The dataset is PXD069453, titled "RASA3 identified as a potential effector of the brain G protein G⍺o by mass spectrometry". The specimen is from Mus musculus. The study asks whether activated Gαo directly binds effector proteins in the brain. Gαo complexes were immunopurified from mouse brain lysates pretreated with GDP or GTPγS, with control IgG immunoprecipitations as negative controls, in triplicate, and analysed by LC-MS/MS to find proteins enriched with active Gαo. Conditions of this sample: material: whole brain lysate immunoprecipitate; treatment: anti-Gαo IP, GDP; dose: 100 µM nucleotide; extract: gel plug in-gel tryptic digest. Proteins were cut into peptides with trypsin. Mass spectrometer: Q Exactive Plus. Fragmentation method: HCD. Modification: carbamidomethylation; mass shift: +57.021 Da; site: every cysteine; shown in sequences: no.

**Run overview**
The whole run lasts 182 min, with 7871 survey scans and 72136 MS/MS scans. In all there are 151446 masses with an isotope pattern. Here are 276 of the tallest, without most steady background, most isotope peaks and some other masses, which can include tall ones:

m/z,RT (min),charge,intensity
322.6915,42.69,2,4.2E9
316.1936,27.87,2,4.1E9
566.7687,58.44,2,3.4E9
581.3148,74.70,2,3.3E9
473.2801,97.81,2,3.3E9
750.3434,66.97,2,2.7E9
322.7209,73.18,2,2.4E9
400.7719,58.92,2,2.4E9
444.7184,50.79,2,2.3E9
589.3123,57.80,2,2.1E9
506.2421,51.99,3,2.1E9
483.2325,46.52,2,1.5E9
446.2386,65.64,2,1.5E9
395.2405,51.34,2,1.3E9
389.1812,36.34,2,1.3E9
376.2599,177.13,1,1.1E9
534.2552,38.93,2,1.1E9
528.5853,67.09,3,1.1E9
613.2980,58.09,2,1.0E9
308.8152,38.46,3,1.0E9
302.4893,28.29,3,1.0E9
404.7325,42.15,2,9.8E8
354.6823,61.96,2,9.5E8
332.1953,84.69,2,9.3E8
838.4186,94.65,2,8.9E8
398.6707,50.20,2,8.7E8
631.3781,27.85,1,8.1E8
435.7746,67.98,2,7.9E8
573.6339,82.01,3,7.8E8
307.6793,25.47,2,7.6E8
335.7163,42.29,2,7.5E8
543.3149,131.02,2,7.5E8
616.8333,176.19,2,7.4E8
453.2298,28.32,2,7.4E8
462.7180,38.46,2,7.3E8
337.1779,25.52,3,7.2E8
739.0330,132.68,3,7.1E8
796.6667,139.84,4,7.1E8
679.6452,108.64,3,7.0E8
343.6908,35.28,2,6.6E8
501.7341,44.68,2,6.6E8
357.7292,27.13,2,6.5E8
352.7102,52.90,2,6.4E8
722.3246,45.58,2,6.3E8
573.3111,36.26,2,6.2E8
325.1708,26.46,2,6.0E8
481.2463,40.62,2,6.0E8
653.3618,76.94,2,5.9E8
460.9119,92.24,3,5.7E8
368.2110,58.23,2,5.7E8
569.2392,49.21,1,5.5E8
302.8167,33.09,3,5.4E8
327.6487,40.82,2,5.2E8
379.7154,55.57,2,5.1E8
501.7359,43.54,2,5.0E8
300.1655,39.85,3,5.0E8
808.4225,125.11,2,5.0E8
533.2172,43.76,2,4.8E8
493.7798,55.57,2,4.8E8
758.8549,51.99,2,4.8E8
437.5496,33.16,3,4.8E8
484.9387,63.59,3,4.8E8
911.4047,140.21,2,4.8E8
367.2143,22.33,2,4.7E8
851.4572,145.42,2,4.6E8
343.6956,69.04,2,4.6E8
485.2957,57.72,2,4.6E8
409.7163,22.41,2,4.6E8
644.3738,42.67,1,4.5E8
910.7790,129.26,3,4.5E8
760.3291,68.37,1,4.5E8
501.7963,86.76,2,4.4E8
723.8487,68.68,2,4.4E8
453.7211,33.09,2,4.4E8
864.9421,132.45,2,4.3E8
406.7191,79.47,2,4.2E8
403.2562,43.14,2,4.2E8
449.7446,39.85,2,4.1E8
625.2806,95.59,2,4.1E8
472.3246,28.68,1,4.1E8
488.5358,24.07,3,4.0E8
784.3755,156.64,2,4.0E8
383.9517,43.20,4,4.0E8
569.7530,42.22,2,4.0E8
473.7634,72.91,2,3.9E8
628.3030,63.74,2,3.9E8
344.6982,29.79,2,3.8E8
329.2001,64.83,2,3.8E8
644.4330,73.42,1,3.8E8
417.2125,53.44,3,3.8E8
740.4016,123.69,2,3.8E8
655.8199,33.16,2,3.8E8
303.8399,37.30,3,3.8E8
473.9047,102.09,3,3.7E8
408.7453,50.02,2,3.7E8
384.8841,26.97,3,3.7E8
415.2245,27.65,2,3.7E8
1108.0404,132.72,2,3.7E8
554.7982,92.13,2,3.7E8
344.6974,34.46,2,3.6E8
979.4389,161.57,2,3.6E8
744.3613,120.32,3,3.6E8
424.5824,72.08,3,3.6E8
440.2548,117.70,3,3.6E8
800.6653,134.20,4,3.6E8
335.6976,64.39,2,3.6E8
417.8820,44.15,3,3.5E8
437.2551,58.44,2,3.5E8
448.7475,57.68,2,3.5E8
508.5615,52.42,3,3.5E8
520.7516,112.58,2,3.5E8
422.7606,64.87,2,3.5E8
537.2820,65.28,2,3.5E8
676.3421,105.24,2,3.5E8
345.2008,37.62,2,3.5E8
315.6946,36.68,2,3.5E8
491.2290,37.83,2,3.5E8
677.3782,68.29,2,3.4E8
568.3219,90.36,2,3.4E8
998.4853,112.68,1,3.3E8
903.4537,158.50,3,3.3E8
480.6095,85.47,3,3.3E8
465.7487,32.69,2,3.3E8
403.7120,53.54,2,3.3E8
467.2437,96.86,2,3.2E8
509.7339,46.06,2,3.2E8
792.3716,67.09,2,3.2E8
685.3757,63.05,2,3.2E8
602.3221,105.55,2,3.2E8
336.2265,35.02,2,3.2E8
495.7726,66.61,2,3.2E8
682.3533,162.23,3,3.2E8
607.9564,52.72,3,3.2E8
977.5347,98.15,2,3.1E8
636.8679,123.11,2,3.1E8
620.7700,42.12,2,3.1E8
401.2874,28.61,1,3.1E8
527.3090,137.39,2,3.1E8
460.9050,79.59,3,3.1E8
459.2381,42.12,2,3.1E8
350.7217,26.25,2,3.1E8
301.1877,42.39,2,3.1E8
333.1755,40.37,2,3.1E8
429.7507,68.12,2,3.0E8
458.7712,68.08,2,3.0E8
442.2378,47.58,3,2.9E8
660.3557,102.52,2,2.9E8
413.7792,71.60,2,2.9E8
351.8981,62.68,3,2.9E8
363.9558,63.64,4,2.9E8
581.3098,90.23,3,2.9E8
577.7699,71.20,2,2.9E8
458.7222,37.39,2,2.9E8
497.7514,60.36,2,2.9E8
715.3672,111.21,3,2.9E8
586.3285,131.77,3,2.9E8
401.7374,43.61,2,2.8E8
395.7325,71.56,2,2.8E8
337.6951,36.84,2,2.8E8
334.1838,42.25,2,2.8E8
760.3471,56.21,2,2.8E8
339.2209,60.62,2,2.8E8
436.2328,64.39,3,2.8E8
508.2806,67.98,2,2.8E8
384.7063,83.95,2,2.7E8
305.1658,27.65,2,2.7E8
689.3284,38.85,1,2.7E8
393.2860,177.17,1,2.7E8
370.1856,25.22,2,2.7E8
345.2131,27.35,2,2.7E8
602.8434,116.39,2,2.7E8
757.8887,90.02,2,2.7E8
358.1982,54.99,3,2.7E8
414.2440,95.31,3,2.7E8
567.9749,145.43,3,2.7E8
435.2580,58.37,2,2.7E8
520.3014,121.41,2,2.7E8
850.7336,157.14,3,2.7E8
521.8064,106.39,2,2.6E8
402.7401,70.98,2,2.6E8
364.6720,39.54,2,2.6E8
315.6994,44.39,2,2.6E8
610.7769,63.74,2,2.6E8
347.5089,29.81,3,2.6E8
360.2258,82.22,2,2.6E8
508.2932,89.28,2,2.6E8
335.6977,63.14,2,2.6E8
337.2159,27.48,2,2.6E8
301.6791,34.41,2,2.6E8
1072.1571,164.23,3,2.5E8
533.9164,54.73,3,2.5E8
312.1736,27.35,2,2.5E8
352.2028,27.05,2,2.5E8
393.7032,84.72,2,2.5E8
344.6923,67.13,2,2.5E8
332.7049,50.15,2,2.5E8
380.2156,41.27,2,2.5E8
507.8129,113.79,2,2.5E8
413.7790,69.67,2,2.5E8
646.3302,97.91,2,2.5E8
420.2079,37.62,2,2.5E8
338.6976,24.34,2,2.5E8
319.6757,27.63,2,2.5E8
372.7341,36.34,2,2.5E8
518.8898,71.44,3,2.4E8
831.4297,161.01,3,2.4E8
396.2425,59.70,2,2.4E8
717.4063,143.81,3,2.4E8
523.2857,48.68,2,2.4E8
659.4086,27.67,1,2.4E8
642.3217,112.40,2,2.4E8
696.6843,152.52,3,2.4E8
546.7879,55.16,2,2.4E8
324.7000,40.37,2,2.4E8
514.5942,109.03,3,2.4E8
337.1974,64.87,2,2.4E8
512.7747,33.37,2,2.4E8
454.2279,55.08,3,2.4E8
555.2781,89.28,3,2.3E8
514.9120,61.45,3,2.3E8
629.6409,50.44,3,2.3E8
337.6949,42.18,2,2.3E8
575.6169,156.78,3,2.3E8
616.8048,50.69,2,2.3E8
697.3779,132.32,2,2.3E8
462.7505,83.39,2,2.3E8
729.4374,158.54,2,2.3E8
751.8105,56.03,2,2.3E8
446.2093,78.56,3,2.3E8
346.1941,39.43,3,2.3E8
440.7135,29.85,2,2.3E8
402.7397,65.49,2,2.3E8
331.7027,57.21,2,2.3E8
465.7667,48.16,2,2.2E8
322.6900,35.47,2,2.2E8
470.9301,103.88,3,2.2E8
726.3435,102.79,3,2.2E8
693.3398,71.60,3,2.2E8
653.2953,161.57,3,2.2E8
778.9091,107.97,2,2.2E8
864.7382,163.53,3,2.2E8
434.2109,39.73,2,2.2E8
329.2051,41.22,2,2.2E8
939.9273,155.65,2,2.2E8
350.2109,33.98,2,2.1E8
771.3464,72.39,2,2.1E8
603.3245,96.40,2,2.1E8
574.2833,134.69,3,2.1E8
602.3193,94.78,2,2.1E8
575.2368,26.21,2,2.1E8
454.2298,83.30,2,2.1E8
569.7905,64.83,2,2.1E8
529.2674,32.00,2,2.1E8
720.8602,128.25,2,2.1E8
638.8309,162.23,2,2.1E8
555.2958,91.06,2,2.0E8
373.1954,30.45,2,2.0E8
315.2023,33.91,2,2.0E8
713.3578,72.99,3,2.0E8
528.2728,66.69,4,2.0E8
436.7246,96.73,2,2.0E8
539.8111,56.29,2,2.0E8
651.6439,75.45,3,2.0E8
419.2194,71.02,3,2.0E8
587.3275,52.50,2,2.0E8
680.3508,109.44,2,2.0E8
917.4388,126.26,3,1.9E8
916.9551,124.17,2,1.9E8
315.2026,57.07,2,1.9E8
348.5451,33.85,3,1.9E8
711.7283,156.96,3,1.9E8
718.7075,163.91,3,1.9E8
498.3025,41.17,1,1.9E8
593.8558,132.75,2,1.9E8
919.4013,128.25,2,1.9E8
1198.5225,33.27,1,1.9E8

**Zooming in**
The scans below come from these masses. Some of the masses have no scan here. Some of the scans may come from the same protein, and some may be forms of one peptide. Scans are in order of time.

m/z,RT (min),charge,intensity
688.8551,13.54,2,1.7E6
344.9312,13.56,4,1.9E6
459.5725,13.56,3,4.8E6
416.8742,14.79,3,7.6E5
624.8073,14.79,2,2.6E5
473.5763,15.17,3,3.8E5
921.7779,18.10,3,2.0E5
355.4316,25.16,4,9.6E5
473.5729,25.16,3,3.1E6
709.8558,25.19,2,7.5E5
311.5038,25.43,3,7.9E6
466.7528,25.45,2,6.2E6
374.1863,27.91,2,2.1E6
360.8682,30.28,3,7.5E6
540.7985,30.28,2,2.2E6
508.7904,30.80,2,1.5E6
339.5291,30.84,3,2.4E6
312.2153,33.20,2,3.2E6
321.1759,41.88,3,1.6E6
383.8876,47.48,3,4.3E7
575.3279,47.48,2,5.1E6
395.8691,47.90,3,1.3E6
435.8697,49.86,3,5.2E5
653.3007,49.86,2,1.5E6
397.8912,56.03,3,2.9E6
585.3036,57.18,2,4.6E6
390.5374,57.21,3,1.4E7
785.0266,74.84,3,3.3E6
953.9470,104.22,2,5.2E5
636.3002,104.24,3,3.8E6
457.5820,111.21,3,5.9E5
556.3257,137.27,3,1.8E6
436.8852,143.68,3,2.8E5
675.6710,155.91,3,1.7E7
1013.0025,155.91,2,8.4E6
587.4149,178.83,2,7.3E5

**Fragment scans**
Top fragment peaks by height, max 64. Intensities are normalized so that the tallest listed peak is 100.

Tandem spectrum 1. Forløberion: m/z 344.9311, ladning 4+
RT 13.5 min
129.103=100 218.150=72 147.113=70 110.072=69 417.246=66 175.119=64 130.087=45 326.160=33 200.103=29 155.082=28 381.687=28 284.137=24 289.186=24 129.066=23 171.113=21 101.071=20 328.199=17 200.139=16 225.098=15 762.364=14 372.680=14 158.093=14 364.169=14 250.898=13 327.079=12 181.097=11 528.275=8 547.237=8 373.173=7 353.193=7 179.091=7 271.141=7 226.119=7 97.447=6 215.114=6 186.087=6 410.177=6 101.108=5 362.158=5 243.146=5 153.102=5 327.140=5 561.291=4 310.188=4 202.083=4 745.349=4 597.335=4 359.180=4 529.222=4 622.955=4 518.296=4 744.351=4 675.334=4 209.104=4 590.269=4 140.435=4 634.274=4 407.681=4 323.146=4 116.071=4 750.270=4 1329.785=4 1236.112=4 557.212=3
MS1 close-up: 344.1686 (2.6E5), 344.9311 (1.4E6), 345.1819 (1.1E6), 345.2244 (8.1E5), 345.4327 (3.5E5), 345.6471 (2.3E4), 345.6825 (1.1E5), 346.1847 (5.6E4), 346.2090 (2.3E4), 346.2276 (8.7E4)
Putative IDs:
  KSHHANSPTAGAAK 99%
Source protein: Microtubule-associated protein RP/EB family member 2 (Mapre2, Q8R001)
Ions assigned: 129.103 = y1-H2O; 218.150 = y2; 147.113 = y1; 110.072 = H immonium; 417.246 = y5; 130.087 = y1-NH3; 200.103 = internal AGA; 381.687 = b7++; 289.186 = y3; 129.066 = internal AG; 101.071 = internal AG-CO; 328.199 = y4-H2O; 200.139 = y2-H2O; 225.098 = internal SH; 762.364 = b7; 372.680 = b7-H2O++; 158.093 = internal AN-CO; 373.173 = b7-NH3++; 353.193 = b3; 271.141 = internal AGAA; 186.087 = internal AN; 410.177 = internal HANS; 101.108 = a1; 362.158 = internal SHH; 561.291 = b5; 202.083 = internal NS; 597.335 = y7-H2O; 518.296 = y6; 744.351 = b7-H2O; 675.334 = b6; 209.104 = internal HA; 323.146 = internal HAN

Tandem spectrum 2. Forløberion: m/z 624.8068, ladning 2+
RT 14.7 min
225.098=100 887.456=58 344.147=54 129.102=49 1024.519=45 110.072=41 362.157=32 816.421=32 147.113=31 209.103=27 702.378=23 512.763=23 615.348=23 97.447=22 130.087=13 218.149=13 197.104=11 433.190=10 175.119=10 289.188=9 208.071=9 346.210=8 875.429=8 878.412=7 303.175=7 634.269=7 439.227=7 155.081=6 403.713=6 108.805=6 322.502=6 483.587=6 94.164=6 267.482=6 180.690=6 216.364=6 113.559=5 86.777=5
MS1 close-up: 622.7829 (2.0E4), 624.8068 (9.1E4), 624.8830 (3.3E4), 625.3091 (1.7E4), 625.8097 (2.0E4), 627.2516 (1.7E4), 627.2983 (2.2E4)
Compared with scan 1, the neutral mass is about 128.10 Da lighter. The peaks in common include that scan's y1, y2 and y3. Shifted by that mass: that scan's b3 to 225.098 (b2 here), b5 to 433.190 (b4 here), b7 to 634.269 (b6 here).
Putative IDs:
  SHHANSPTAGAAK 99%
Source protein: Microtubule-associated protein RP/EB family member 2 (Mapre2, Q8R001)
Ions assigned: 225.098 = b2; 887.456 = y10; 344.147 = b3-H2O; 129.102 = y1-H2O; 1024.519 = y11; 110.072 = H immonium; 362.157 = b3; 816.421 = y9; 147.113 = y1; 209.103 = internal HA; 702.378 = y8; 512.763 = y11++; 615.348 = y7; 130.087 = y1-NH3; 218.149 = y2; 197.104 = a2; 433.190 = b4; 289.188 = y3; 346.210 = y4; 634.269 = b6

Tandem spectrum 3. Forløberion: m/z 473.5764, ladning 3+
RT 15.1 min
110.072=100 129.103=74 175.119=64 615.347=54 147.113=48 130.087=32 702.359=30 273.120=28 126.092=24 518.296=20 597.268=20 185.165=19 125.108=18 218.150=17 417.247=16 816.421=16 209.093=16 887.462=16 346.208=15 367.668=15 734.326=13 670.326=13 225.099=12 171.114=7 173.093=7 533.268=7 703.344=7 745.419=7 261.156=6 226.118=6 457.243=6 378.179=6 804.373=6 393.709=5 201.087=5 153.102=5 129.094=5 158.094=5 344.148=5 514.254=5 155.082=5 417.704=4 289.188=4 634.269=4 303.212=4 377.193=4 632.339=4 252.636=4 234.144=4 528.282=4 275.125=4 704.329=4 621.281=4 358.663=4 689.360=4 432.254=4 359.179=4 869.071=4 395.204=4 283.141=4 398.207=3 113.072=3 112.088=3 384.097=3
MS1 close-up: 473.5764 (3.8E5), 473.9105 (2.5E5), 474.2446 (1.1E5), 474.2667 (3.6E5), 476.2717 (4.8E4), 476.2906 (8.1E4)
Compared with scan 1, the neutral mass is about 42.01 Da heavier. Recurring here: scan 1's y1, y2, y3, y5 and y6. Moved by the same mass: scan 1's b3 to 395.204, b7 to 804.373.
Putative IDs:
  [+42.0106]-KSHHANSPTAGAAK 90%
Source protein: Microtubule-associated protein RP/EB family member 2 (Mapre2, Q8R001)
Ions assigned: 110.072 = H immonium; 129.103 = y1-H2O; 615.347 = y7; 147.113 = y1; 130.087 = y1-NH3; 273.120 = internal ANS; 518.296 = y6; 218.150 = y2; 417.247 = y5; 816.421 = y9; 887.462 = y10; 346.208 = y4; 225.099 = internal SH; 171.114 = b1; 173.093 = internal TA; 378.179 = b3-NH3; 804.373 = b7; 514.254 = b4-H2O; 155.082 = internal TA-H2O; 289.188 = y3; 377.193 = b3-H2O; 275.125 = internal HH; 359.179 = b6++; 395.204 = b3; 398.207 = internal PTAGA

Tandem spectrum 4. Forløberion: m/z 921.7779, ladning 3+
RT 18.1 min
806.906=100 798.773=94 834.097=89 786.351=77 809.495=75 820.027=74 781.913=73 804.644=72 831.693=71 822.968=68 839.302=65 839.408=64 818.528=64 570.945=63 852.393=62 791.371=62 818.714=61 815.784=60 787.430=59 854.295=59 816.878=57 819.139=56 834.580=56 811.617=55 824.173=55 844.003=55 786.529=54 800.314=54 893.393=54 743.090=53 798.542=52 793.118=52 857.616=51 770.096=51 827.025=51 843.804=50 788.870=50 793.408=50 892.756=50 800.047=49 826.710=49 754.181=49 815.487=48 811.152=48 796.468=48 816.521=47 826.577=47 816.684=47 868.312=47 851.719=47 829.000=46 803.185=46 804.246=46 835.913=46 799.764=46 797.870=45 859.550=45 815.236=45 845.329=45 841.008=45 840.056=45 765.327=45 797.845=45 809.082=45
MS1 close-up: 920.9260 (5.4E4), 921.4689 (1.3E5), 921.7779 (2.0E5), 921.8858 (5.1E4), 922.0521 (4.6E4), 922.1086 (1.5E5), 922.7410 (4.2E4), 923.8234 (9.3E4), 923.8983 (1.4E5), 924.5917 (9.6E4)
Putative IDs: unidentified

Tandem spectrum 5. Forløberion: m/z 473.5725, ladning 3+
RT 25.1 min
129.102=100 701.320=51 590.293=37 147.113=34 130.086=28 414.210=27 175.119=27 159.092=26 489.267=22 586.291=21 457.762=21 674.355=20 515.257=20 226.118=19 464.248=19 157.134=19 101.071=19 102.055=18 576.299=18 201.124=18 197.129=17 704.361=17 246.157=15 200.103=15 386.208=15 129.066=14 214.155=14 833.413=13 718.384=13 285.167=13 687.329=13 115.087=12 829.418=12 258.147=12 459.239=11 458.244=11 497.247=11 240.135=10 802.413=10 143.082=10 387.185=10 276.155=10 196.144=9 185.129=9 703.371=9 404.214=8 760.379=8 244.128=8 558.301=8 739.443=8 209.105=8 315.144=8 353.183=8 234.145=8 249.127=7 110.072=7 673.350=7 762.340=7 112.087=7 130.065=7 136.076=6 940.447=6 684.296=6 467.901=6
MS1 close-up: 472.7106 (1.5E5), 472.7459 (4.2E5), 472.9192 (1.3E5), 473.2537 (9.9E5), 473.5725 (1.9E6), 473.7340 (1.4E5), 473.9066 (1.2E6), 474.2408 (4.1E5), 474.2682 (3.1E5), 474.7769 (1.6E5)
Putative IDs:
  RQETADKWQEK 99%
Source protein: Spectrin beta chain (Sptbn2, Q68FG2)
Ions assigned: 129.102 = y1-H2O; 701.320 = b6; 590.293 = y4; 147.113 = y1; 130.086 = y1-NH3; 414.210 = b3; 159.092 = W immonium; 586.291 = b5; 515.257 = b4; 101.071 = Q immonium; 102.055 = E immonium; 833.413 = y6; 718.384 = y5; 285.167 = b2; 829.418 = b7; 258.147 = y2-H2O; 497.247 = b4-H2O; 387.185 = y3-NH3; 276.155 = y2; 404.214 = y3; 558.301 = a5; 249.127 = b4-H2O++; 112.087 = R-NH3 immonium; 684.296 = b6-NH3; 467.901 = precursor-NH3+++

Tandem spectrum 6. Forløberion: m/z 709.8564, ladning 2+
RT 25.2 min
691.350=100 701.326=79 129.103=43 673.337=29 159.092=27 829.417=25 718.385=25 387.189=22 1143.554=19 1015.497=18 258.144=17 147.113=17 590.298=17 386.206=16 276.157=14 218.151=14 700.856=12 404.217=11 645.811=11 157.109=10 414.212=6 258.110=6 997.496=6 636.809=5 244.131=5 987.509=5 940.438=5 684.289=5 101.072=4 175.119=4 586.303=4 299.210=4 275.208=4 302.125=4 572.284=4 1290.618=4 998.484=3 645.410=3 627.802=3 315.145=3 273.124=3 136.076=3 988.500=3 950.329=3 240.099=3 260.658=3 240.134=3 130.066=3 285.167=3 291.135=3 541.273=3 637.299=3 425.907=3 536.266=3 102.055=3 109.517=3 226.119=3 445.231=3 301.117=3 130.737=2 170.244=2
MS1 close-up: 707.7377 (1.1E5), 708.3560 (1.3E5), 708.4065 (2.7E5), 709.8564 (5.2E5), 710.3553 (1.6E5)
The same neutral mass as scan 5, at another charge and at about the same time. Shared peaks include that scan's b5, b6, b7, y1, y2, y3, y4 and y5.
Putative IDs:
  RQETADKWQEK 99%
Source protein: Spectrin beta chain (Sptbn2, Q68FG2)
Ions assigned: 701.326 = b6; 129.103 = y1-H2O; 159.092 = W immonium; 829.417 = b7; 718.385 = y5; 387.189 = y3-NH3; 1143.554 = b9; 1015.497 = b8; 258.144 = y2-H2O; 147.113 = y1; 590.298 = y4; 386.206 = y3-H2O; 276.157 = y2; 700.856 = precursor-H2O++; 404.217 = y3; 414.212 = b3; 258.110 = internal QE; 997.496 = b8-H2O; 636.809 = b10++; 244.131 = internal DK; 987.509 = a8; 684.289 = b6-NH3; 101.072 = Q immonium; 586.303 = b5; 572.284 = b9++; 998.484 = b8-NH3; 627.802 = b10-H2O++; 315.145 = internal WQ; 240.099 = internal QE-H2O; 285.167 = b2; 102.055 = E immonium

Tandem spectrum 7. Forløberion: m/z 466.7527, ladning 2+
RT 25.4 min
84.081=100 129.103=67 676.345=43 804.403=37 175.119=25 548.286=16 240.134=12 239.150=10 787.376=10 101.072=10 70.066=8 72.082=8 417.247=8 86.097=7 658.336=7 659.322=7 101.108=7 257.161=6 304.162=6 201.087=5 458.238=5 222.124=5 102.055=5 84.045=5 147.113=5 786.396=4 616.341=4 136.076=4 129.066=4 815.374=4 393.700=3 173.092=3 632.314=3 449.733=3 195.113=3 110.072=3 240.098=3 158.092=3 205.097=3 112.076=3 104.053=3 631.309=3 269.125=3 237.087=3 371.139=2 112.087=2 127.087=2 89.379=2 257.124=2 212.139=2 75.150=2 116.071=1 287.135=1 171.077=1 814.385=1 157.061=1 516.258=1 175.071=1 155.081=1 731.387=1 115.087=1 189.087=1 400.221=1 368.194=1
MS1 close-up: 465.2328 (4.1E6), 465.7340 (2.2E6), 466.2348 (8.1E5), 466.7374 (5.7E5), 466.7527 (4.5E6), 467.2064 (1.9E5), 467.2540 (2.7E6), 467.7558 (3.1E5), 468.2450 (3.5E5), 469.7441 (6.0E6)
Putative IDs:
  KQQMLER 99%
Source protein: Spectrin beta chain (Sptbn2, Q68FG2)
Ions assigned: 84.081 = K-NH3 immonium; 676.345 = y5; 804.403 = y6; 175.119 = y1; 548.286 = y4; 240.134 = b2-NH3; 239.150 = b2-H2O; 787.376 = y6-NH3; 101.072 = Q immonium; 417.247 = y3; 86.097 = L/I immonium; 658.336 = y5-H2O; 659.322 = y5-NH3; 101.108 = a1; 257.161 = b2; 304.162 = y2; 458.238 = precursor-NH3++; 102.055 = E immonium; 84.045 = E-H2O immonium; 786.396 = y6-H2O; 393.700 = y6-H2O++; 158.092 = y1-NH3; 104.053 = M immonium; 112.087 = R-NH3 immonium; 257.124 = internal QQ; 287.135 = y2-NH3; 516.258 = b4; 400.221 = y3-NH3; 368.194 = b3-NH3

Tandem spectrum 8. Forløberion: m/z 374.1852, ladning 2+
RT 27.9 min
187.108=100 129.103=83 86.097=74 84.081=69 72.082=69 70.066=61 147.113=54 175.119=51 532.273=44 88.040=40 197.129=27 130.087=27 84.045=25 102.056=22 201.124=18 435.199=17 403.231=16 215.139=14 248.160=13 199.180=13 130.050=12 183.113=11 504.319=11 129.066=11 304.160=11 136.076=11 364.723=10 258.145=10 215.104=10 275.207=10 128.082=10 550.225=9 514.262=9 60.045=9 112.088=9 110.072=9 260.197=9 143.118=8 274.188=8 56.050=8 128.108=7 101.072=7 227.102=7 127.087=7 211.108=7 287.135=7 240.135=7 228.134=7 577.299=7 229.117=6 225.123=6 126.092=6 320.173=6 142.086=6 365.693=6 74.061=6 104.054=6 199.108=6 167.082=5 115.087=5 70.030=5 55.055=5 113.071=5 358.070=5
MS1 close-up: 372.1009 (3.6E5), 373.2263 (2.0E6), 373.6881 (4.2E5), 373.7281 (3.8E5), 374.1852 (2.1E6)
Putative IDs:
  SAGEVER 55%
Source protein: Spectrin beta chain (Sptbn2, Q68FG2), if the peptide is right
Ions assigned: 72.082 = V immonium; 175.119 = y1; 532.273 = y4; 84.045 = E-H2O immonium; 102.056 = E immonium; 403.231 = y3; 304.160 = y2; 514.262 = y4-H2O; 60.045 = a1; 112.088 = R-NH3 immonium; 287.135 = y2-NH3

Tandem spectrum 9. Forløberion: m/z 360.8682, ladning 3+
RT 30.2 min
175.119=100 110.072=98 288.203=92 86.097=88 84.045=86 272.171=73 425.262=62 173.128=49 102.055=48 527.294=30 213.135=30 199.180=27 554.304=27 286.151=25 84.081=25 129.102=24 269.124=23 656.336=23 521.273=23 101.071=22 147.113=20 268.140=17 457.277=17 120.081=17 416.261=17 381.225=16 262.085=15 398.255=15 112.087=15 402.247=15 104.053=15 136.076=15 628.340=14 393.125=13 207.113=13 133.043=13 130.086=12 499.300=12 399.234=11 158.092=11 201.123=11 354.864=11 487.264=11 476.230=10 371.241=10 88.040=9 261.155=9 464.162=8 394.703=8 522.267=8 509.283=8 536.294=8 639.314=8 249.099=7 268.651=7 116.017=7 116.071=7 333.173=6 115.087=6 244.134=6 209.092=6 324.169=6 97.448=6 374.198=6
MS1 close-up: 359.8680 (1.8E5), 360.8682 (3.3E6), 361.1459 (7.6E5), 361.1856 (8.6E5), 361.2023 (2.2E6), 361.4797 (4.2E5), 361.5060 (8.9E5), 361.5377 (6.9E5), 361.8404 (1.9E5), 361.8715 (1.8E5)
Putative IDs:
  ERLQEHLR 99%
Source protein: Spectrin beta chain (Sptbn2, Q68FG2)
Ions assigned: 175.119 = y1; 110.072 = H immonium; 288.203 = y2; 86.097 = L/I immonium; 84.045 = E-H2O immonium; 425.262 = y3; 102.055 = a1; 527.294 = b4; 213.135 = y3++; 554.304 = y4; 286.151 = b2; 269.124 = b2-NH3; 656.336 = b5; 101.071 = Q immonium; 268.140 = b2-H2O; 381.225 = b3-H2O; 112.087 = R-NH3 immonium; 628.340 = a5; 499.300 = a4; 399.234 = b3; 158.092 = y1-NH3; 354.864 = precursor-H2O+++; 371.241 = a3; 509.283 = b4-H2O; 536.294 = y4-H2O; 639.314 = b5-NH3; 268.651 = y4-H2O++; 333.173 = y5-NH3++

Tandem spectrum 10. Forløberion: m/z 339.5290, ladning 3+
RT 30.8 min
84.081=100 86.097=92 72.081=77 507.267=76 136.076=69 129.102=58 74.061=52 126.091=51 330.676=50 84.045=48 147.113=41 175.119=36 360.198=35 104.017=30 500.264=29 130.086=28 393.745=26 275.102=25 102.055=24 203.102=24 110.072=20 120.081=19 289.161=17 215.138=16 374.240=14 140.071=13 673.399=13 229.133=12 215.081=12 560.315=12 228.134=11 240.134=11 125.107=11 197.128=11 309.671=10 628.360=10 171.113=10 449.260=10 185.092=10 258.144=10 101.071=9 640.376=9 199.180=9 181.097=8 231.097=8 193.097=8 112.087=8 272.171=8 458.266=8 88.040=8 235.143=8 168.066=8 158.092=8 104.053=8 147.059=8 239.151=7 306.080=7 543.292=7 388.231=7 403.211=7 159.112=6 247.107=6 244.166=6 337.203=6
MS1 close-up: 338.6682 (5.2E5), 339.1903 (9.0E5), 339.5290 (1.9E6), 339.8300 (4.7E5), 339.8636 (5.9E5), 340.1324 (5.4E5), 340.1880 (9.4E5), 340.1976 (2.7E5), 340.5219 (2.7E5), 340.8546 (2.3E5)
Putative IDs:
  TELIRQEK 99%
Source protein: Spectrin beta chain (Sptbn2, Q68FG2)
Ions assigned: 84.081 = K-NH3 immonium; 86.097 = L/I immonium; 129.102 = y1-H2O; 74.061 = y1++; 84.045 = E-H2O immonium; 147.113 = y1; 130.086 = y1-NH3; 393.745 = y6++; 102.055 = E immonium; 203.102 = a2; 673.399 = y5; 560.315 = y4; 449.260 = y7-H2O++; 258.144 = y2-H2O; 101.071 = Q immonium; 231.097 = b2; 112.087 = R-NH3 immonium; 458.266 = y7++; 543.292 = y4-NH3; 337.203 = y5++

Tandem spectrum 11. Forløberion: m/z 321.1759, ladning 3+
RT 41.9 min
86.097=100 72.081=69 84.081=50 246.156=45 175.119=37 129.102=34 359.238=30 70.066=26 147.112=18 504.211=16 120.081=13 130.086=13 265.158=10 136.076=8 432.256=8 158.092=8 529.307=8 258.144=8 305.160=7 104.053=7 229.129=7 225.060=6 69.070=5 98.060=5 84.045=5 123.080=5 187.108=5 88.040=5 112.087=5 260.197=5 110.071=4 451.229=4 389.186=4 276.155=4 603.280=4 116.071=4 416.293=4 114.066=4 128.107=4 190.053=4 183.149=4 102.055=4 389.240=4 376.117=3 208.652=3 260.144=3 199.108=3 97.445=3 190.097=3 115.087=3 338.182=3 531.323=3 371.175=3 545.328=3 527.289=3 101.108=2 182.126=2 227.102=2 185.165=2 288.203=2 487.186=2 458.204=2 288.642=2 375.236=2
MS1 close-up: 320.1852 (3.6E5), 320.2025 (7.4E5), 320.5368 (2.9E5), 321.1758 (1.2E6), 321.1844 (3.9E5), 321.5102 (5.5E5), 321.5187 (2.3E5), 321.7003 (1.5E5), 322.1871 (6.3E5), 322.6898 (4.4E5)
Putative IDs:
  KMEDVIAR 90%
  IQDM[+15.9949]VAIR 5%
Ions assigned (first sequence): 86.097 = L/I immonium; 72.081 = V immonium; 84.081 = K-NH3 immonium; 246.156 = y2; 175.119 = y1; 359.238 = y3; 504.211 = b4; 158.092 = y1-NH3; 104.053 = M immonium; 229.129 = y2-NH3; 84.045 = E-H2O immonium; 88.040 = D immonium; 112.087 = R-NH3 immonium; 389.186 = b3; 603.280 = b5; 102.055 = E immonium; 376.117 = internal MED; 260.144 = b2; 371.175 = b3-H2O; 101.108 = a1; 487.186 = b4-NH3

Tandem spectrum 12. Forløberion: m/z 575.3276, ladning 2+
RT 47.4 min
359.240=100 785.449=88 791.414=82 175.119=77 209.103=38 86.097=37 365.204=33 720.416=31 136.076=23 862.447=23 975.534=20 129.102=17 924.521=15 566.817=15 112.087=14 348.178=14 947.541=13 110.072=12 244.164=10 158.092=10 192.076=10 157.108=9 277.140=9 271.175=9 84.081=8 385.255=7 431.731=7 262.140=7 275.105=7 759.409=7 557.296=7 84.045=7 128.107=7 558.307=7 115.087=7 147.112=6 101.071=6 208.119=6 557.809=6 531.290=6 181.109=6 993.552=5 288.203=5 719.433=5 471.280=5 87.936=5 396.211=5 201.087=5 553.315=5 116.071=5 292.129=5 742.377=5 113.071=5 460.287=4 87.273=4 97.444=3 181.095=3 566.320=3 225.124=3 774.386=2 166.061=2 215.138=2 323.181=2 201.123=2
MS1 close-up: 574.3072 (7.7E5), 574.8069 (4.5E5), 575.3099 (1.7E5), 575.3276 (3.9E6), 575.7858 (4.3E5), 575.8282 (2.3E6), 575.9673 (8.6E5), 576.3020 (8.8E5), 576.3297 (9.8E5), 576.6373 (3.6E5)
Putative IDs:
  AHRPTLDALR 99%
Source protein: Spectrin beta chain (Sptbn2, Q68FG2)
Ions assigned: 359.240 = y3; 785.449 = y7; 791.414 = b7; 175.119 = y1; 209.103 = b2; 86.097 = L/I immonium; 365.204 = b3; 862.447 = b8; 975.534 = b9; 924.521 = y8-NH3; 566.817 = precursor-NH3++; 112.087 = R-NH3 immonium; 348.178 = b3-NH3; 947.541 = a9; 110.072 = H immonium; 158.092 = y1-NH3; 157.108 = y1-H2O; 271.175 = y2-NH3; 431.731 = b8++; 531.290 = y9-NH3++; 181.109 = a2; 288.203 = y2; 471.280 = y8++; 396.211 = b7++; 566.320 = precursor-H2O++; 774.386 = b7-NH3; 215.138 = internal TL

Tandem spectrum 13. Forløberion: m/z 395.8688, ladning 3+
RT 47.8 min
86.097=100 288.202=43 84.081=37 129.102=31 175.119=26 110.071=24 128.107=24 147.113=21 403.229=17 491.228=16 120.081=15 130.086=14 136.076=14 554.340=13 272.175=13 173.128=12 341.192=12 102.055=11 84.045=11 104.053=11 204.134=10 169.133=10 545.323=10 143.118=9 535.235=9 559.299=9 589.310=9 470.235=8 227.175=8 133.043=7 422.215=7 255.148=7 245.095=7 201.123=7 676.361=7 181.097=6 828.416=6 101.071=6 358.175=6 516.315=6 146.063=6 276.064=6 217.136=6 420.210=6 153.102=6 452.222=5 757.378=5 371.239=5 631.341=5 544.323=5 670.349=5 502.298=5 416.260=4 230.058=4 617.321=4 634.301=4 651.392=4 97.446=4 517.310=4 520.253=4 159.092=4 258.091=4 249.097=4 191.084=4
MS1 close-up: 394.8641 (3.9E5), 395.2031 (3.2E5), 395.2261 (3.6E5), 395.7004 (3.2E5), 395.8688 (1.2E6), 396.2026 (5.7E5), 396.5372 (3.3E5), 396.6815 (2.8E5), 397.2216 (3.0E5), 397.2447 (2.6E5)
Putative IDs:
  LPM[+15.9949]ASSLEHGK 99%
Source protein: Spectrin beta chain (Sptbn2, Q68FG2)
Ions assigned: 86.097 = L/I immonium; 84.081 = K-NH3 immonium; 129.102 = y1-H2O; 110.071 = H immonium; 147.113 = y1; 130.086 = y1-NH3; 341.192 = y3; 102.055 = E immonium; 84.045 = E-H2O immonium; 104.053 = M immonium; 204.134 = y2; 470.235 = y4; 828.416 = y8; 358.175 = b3; 452.222 = y4-H2O; 757.378 = y7; 670.349 = y6; 520.253 = b10++

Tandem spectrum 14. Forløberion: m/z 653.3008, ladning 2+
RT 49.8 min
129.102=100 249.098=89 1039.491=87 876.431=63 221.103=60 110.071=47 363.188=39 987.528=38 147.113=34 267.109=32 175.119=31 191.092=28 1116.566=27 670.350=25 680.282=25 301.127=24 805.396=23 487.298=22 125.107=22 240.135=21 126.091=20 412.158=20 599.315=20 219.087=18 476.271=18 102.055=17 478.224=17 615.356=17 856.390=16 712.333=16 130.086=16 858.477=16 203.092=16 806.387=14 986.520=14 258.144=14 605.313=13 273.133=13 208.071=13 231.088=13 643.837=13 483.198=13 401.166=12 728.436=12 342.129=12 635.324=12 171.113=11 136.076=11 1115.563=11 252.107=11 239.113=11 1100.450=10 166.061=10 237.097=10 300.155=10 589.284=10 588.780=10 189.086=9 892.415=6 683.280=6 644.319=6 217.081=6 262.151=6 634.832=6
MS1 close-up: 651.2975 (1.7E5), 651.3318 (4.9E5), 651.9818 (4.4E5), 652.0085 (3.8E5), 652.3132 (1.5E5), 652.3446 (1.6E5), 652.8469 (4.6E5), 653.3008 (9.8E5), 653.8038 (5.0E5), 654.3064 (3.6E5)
Putative IDs:
  [+42.0106]-SHYAAEEISEK 90%
Source protein: Spectrin beta chain (Sptbn2, Q68FG2)
Ions assigned: 129.102 = y1-H2O; 249.098 = b2-H2O; 1039.491 = y9; 876.431 = y8; 110.071 = H immonium; 363.188 = y3; 147.113 = y1; 267.109 = b2; 301.127 = internal HY; 805.396 = y7; 412.158 = b3-H2O; 476.271 = y4; 102.055 = a1; 130.086 = y1-NH3; 258.144 = y2-H2O; 605.313 = y5; 273.133 = internal HY-CO; 483.198 = b4-H2O; 401.166 = internal AAEE; 136.076 = Y immonium; 239.113 = a2; 589.284 = y10++ M+1; 588.780 = y10++; 189.086 = internal SE-CO; 683.280 = b6-H2O; 217.081 = internal SE

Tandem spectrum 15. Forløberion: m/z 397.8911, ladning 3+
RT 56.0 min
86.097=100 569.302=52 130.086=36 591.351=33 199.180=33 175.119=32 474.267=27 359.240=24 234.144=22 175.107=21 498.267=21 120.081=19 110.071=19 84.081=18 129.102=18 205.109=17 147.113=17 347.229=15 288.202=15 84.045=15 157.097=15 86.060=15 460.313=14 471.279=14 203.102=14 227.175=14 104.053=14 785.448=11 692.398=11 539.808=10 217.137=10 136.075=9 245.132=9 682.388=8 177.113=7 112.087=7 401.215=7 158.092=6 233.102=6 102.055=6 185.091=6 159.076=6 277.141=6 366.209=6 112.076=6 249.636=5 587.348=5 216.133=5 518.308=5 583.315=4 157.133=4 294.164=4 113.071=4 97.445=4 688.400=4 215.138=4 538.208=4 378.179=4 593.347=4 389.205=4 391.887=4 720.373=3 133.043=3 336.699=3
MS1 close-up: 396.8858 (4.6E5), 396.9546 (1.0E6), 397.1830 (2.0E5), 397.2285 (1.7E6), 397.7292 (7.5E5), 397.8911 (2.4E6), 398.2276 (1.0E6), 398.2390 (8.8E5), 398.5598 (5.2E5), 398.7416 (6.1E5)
Compared with scan 12, this peptide measures about 42.01 Da heavier. The peaks in common include scan 12's y1, y2, y3, y7 and y8++.
Putative IDs:
  [+42.0106]-AHRPTLDALR 80%
Source protein: Spectrin beta chain (Sptbn2, Q68FG2), if the peptide is right
Ions assigned: 86.097 = L/I immonium; 175.119 = y1; 474.267 = y4; 359.240 = y3; 110.071 = H immonium; 288.202 = y2; 86.060 = a1; 471.279 = y8++; 785.448 = y7; 539.808 = y9++; 112.087 = R-NH3 immonium; 158.092 = y1-NH3; 233.102 = b2-H2O; 587.348 = y5; 688.400 = y6; 389.205 = b3-H2O; 391.887 = precursor-H2O+++

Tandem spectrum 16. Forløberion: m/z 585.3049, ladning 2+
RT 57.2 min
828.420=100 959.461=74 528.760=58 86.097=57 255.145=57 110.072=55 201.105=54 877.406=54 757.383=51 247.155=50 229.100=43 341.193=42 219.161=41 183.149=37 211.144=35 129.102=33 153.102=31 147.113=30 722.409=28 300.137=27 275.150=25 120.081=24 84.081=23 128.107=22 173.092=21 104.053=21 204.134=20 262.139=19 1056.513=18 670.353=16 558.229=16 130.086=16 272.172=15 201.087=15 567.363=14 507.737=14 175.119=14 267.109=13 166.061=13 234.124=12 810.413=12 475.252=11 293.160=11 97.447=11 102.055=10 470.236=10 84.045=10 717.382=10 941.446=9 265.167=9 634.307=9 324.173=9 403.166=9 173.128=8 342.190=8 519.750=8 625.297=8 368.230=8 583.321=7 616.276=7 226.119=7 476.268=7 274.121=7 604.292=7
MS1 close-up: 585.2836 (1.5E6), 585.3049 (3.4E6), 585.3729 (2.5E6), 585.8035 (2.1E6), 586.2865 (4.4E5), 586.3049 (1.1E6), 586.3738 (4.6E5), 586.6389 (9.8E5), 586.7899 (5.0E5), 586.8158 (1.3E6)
Against scan 13, the neutral mass is about 15.99 Da lighter. Shared peaks include that scan's y1, y2, y3, y4, y6, y7 and y8.
Putative IDs:
  LPMASSLEHGK 99%
Source protein: Spectrin beta chain (Sptbn2, Q68FG2)
Ions assigned: 828.420 = y8; 959.461 = y9; 528.760 = y10++; 86.097 = L/I immonium; 110.072 = H immonium; 201.105 = internal PM-CO; 757.383 = y7; 229.100 = internal PM; 341.193 = y3; 183.149 = a2; 211.144 = b2; 129.102 = y1-H2O; 147.113 = y1; 300.137 = internal PMA; 84.081 = K-NH3 immonium; 104.053 = M immonium; 204.134 = y2; 1056.513 = y10; 670.353 = y6; 130.086 = y1-NH3; 267.109 = internal EH; 810.413 = y8-H2O; 102.055 = E immonium; 470.236 = y4; 84.045 = E-H2O immonium; 941.446 = y9-H2O; 324.173 = b3-H2O; 519.750 = y10-H2O++; 583.321 = y5

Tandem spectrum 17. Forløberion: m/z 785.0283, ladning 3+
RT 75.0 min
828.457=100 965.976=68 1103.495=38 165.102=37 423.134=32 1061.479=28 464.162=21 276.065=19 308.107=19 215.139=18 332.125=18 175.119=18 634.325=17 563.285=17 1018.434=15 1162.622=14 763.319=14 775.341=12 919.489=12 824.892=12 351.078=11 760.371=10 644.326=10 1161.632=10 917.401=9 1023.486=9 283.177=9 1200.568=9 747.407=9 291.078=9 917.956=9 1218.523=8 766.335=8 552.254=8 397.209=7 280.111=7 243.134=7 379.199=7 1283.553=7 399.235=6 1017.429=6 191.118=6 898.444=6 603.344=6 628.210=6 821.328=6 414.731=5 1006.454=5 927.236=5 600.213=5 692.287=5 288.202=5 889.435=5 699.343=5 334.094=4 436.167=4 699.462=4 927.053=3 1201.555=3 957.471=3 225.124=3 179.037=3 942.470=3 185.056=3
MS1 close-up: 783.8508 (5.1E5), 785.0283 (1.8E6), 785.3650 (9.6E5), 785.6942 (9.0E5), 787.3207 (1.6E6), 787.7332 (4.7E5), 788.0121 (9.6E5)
Putative IDs:
  FCDPGKEYRPCDPQLVSER 99%
Source protein: Spectrin beta chain (Sptbn2, Q68FG2)
Ions assigned: 828.457 = y7; 965.976 = y16++; 423.134 = b3; 276.065 = internal CD; 308.107 = b2; 175.119 = y1; 763.319 = b12++; 824.892 = y13++; 760.371 = y12++; 1023.486 = y17++; 283.177 = internal PGK; 1200.568 = y10; 552.254 = y9++; 280.111 = a2; 603.344 = y5; 414.731 = y7++; 957.471 = y16-NH3++

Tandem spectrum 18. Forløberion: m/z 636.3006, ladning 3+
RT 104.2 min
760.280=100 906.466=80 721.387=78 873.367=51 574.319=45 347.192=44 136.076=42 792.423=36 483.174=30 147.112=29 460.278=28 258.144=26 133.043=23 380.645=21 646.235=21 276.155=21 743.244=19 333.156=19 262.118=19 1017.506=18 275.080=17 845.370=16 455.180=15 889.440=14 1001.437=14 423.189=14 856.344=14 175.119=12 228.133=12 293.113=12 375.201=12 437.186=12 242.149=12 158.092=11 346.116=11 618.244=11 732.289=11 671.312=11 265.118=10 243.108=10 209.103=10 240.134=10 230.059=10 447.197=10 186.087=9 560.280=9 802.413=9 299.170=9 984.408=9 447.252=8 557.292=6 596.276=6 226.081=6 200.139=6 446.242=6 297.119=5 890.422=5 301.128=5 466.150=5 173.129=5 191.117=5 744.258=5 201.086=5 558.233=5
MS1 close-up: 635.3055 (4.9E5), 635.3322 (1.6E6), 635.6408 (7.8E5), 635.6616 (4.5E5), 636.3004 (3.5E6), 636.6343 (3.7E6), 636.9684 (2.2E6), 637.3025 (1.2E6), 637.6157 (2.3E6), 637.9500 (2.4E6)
Putative IDs:
  CNAHYNLQNAFNLAEK 99%
Source protein: Spectrin beta chain (Sptbn2, Q68FG2)
Ions assigned: 760.280 = b6; 906.466 = y8; 721.387 = y6; 873.367 = b7; 574.319 = y5; 347.192 = y3; 136.076 = Y immonium; 792.423 = y7; 483.174 = b4; 147.112 = y1; 460.278 = y4; 258.144 = y2-H2O; 133.043 = a1; 380.645 = b6++; 646.235 = b5; 276.155 = y2; 333.156 = internal NAF; 262.118 = internal FN; 1017.506 = y9-NH3; 275.080 = b2; 845.370 = a7; 455.180 = a4; 889.440 = y8-NH3; 856.344 = b7-NH3; 228.133 = internal NL; 375.201 = internal FNL; 437.186 = b7++; 242.149 = internal LQ; 158.092 = internal NA-CO; 346.116 = b3; 618.244 = a5; 732.289 = a6; 243.108 = internal QN; 209.103 = internal AH; 447.197 = internal NAFN; 186.087 = internal NA; 299.170 = internal NLA; 557.292 = y5-NH3; 200.139 = internal NL-CO; 446.242 = internal AFNL; 301.128 = internal HY; 466.150 = b4-NH3; 201.086 = internal AE; 558.233 = b9++

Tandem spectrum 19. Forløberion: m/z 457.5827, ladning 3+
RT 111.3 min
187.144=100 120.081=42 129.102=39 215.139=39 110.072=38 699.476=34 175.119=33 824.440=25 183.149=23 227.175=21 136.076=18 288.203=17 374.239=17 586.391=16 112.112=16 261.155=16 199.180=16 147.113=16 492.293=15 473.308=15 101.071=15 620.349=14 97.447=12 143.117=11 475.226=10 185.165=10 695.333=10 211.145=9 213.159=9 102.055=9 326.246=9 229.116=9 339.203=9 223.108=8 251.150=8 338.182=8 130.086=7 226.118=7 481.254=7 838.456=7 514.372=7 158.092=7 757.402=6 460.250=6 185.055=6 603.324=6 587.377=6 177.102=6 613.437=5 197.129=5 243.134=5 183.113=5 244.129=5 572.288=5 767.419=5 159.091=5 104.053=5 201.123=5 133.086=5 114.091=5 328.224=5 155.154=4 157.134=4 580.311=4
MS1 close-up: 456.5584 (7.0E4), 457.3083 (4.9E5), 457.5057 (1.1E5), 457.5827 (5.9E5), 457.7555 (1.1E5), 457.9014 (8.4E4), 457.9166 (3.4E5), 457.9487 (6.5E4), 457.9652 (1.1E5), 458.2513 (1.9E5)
Putative IDs:
  [+26.0157]-LAQAHGFQGFLR 85%
Source protein: Spectrin beta chain (Sptbn2, Q68FG2)
Ions assigned: 120.081 = F immonium; 110.072 = H immonium; 175.119 = y1; 824.440 = y7; 183.149 = a2; 288.203 = y2; 112.112 = a1; 492.293 = y4; 101.071 = Q immonium; 620.349 = y5; 211.145 = b2; 339.203 = b3; 481.254 = y8++; 158.092 = y1-NH3; 603.324 = y5-NH3; 572.288 = y10-NH3++; 767.419 = y6

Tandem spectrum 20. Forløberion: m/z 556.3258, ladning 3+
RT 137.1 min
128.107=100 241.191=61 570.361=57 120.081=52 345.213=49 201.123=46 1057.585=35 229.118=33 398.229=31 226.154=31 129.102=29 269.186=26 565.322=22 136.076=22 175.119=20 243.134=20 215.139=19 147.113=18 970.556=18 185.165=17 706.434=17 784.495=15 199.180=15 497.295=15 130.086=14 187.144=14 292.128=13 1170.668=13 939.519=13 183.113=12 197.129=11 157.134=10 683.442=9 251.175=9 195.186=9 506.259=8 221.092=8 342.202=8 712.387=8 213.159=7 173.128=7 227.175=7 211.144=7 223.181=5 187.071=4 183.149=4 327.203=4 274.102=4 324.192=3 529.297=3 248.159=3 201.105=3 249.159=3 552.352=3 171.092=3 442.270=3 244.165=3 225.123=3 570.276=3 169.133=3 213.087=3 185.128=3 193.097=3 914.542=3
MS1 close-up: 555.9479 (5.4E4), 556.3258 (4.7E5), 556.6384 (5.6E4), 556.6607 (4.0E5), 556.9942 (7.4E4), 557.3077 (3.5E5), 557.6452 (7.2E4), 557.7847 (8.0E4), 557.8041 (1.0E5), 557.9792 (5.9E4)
Putative IDs:
  [+42.0106]-LLEVLSGETLPKPTK 85%
Source protein: Spectrin beta chain (Sptbn2, Q68FG2)
Ions assigned: 128.107 = a1; 241.191 = a2; 570.361 = y5; 345.213 = y3; 201.123 = internal LS; 1057.585 = y10; 229.118 = internal EV; 398.229 = b3; 226.154 = internal PK; 129.102 = y1-H2O; 269.186 = b2; 243.134 = internal LE; 215.139 = internal TL; 147.113 = y1; 970.556 = y9; 185.165 = internal VL-CO; 784.495 = y7; 497.295 = b4; 130.086 = y1-NH3; 187.144 = internal TL-CO; 1170.668 = y11; 183.113 = internal LS-H2O; 197.129 = internal TL-H2O; 683.442 = y6; 251.175 = b2-H2O; 342.202 = internal LEV; 213.159 = internal VL; 173.128 = internal LS-CO; 211.144 = internal LP; 187.071 = internal GE; 183.149 = internal LP-CO; 327.203 = y3-H2O; 274.102 = internal SGE; 324.192 = internal LEV-H2O; 529.297 = y10++; 248.159 = y2; 552.352 = y5-H2O; 225.123 = internal LE-H2O

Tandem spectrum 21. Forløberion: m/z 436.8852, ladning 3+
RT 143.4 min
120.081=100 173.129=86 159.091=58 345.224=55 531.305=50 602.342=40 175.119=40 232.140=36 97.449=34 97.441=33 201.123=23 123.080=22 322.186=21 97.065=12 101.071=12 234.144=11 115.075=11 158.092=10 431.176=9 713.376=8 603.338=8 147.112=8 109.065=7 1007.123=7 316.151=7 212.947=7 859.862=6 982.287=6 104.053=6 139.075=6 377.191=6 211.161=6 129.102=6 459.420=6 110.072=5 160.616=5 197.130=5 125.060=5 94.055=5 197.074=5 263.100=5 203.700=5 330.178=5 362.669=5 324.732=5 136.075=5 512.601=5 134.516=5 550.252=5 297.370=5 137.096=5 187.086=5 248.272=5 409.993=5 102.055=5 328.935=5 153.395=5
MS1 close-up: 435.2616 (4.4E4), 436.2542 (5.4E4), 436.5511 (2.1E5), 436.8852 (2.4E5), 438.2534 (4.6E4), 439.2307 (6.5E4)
Putative IDs:
  SLDDFQAWLGR selected as M+1 99%
Source protein: Spectrin beta chain (Sptbn2, Q68FG2)
Ions assigned: 120.081 = F immonium; 173.129 = a2; 159.091 = W immonium; 345.224 = y3; 531.305 = y4; 602.342 = y5; 175.119 = y1; 232.140 = y2; 201.123 = b2; 101.071 = Q immonium; 158.092 = y1-NH3; 431.176 = b4; 713.376 = y6-NH3; 316.151 = b3

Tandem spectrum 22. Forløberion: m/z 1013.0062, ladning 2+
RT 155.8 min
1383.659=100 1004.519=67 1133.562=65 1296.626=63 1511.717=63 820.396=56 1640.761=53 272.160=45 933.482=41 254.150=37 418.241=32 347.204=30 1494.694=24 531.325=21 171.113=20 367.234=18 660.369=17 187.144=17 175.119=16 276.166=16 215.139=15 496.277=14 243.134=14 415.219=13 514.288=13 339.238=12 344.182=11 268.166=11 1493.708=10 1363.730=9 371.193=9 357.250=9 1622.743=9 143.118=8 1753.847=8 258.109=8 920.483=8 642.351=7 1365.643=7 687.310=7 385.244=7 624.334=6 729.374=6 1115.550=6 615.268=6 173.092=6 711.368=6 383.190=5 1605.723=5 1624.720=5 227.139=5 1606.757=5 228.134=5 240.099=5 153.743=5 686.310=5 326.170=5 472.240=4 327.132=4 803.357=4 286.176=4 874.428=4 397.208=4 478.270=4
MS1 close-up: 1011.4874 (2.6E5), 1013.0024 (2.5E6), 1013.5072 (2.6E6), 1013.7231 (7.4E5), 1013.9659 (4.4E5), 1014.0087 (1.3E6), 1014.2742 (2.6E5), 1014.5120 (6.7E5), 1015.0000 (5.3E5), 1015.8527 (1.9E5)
Putative IDs:
  VATLEQSYEALCELAATR 99%
Source protein: Spectrin beta chain (Sptbn2, Q68FG2)
Ions assigned: 1383.659 = y12; 1004.519 = y9; 1133.562 = y10; 1296.626 = y11; 1511.717 = y13; 820.396 = y7; 1640.761 = y14; 272.160 = b3; 933.482 = y8; 254.150 = b3-H2O; 418.241 = y4; 347.204 = y3; 531.325 = y5; 171.113 = b2; 367.234 = b4-H2O; 660.369 = y6; 187.144 = internal TL-CO; 175.119 = y1; 276.166 = y2; 215.139 = internal TL; 496.277 = b5-H2O; 243.134 = internal LE; 415.219 = internal ATLE; 514.288 = b5; 344.182 = internal TLE; 268.166 = internal ATL-H2O; 1493.708 = y13-H2O; 371.193 = internal LEQ; 357.250 = a4; 1622.743 = y14-H2O; 143.118 = a2; 1753.847 = y15; 258.109 = internal EQ; 642.351 = b6; 1365.643 = b12; 385.244 = b4; 624.334 = b6-H2O; 729.374 = b7; 1115.550 = y10-H2O; 173.092 = internal AT; 711.368 = b7-H2O; 240.099 = internal EQ-H2O; 326.170 = internal TLE-H2O; 472.240 = internal TLEQ; 286.176 = internal ATL; 874.428 = b8-H2O

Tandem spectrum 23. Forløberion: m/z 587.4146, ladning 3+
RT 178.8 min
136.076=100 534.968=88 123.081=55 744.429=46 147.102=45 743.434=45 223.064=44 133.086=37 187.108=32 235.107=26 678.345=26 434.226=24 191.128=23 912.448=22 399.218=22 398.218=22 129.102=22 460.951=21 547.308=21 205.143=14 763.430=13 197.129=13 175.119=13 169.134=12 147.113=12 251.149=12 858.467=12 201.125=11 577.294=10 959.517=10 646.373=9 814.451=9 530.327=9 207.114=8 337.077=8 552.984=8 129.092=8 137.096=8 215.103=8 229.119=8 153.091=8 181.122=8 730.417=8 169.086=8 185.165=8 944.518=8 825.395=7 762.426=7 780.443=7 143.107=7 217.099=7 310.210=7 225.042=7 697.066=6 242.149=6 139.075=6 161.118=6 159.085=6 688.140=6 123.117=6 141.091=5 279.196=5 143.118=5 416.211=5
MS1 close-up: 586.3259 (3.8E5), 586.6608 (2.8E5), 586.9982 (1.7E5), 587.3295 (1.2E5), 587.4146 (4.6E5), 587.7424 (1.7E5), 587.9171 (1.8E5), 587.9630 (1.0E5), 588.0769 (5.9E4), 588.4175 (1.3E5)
Putative IDs: not identified

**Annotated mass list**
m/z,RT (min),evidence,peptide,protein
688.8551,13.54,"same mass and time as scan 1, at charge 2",KSHHANSPTAGAAK,Mapre2
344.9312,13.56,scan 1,KSHHANSPTAGAAK,Mapre2
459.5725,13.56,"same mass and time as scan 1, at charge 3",KSHHANSPTAGAAK,Mapre2
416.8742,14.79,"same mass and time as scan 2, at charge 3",SHHANSPTAGAAK,Mapre2
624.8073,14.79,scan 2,SHHANSPTAGAAK,Mapre2
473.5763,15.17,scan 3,[+42.0106]-KSHHANSPTAGAAK,Mapre2
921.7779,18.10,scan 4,no label,-
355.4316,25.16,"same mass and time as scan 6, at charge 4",RQETADKWQEK,Sptbn2
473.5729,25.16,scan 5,RQETADKWQEK,Sptbn2
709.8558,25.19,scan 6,RQETADKWQEK,Sptbn2
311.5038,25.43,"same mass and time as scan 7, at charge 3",KQQMLER,Sptbn2
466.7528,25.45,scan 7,KQQMLER,Sptbn2
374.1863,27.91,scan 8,SAGEVER (uncertain),"Sptbn2, if the peptide is right"
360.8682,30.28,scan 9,ERLQEHLR,Sptbn2
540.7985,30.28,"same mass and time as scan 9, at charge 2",ERLQEHLR,Sptbn2
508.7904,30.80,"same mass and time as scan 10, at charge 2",TELIRQEK,Sptbn2
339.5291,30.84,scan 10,TELIRQEK,Sptbn2
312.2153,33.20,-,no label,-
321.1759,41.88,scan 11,KMEDVIAR,-
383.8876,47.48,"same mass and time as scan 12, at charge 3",AHRPTLDALR,Sptbn2
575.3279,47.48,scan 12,AHRPTLDALR,Sptbn2
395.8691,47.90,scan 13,LPM[+15.9949]ASSLEHGK,Sptbn2
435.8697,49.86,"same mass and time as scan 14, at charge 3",[+42.0106]-SHYAAEEISEK,Sptbn2
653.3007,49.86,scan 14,[+42.0106]-SHYAAEEISEK,Sptbn2
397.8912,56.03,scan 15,[+42.0106]-AHRPTLDALR (uncertain),"Sptbn2, if the peptide is right"
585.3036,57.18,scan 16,LPMASSLEHGK,Sptbn2
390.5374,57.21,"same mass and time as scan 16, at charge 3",LPMASSLEHGK,Sptbn2
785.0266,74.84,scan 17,FCDPGKEYRPCDPQLVSER,Sptbn2
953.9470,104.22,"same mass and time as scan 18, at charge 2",CNAHYNLQNAFNLAEK,Sptbn2
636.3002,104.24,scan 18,CNAHYNLQNAFNLAEK,Sptbn2
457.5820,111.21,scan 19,[+26.0157]-LAQAHGFQGFLR,Sptbn2
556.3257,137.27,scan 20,[+42.0106]-LLEVLSGETLPKPTK,Sptbn2
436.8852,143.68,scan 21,SLDDFQAWLGR selected as M+1,Sptbn2
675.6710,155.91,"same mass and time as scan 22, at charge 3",VATLEQSYEALCELAATR,Sptbn2
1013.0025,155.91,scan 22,VATLEQSYEALCELAATR,Sptbn2
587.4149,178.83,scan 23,no label,-

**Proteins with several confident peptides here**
- Scans 1, 2 and 3: 2 peptides of Microtubule-associated protein RP/EB family member 2 (Mapre2, Q8R001). These scans cover residues 193-206 of its 326 residues.
- Scans 5, 6, 7, 9, 10, 12, 13, 14, 16, 17, 18, 19, 20, 21 and 22: 13 peptides of Spectrin beta chain (Sptbn2, Q68FG2). These scans cover residues 94-108, 231-246, 415-422, 597-633, 798-807, 1073-1083, 1168-1179, 1424-1430, 1508-1518, 1688-1695, 1977-1987 and 1995-2005 of its 2388 residues. Scans 8 and 15 may belong here too.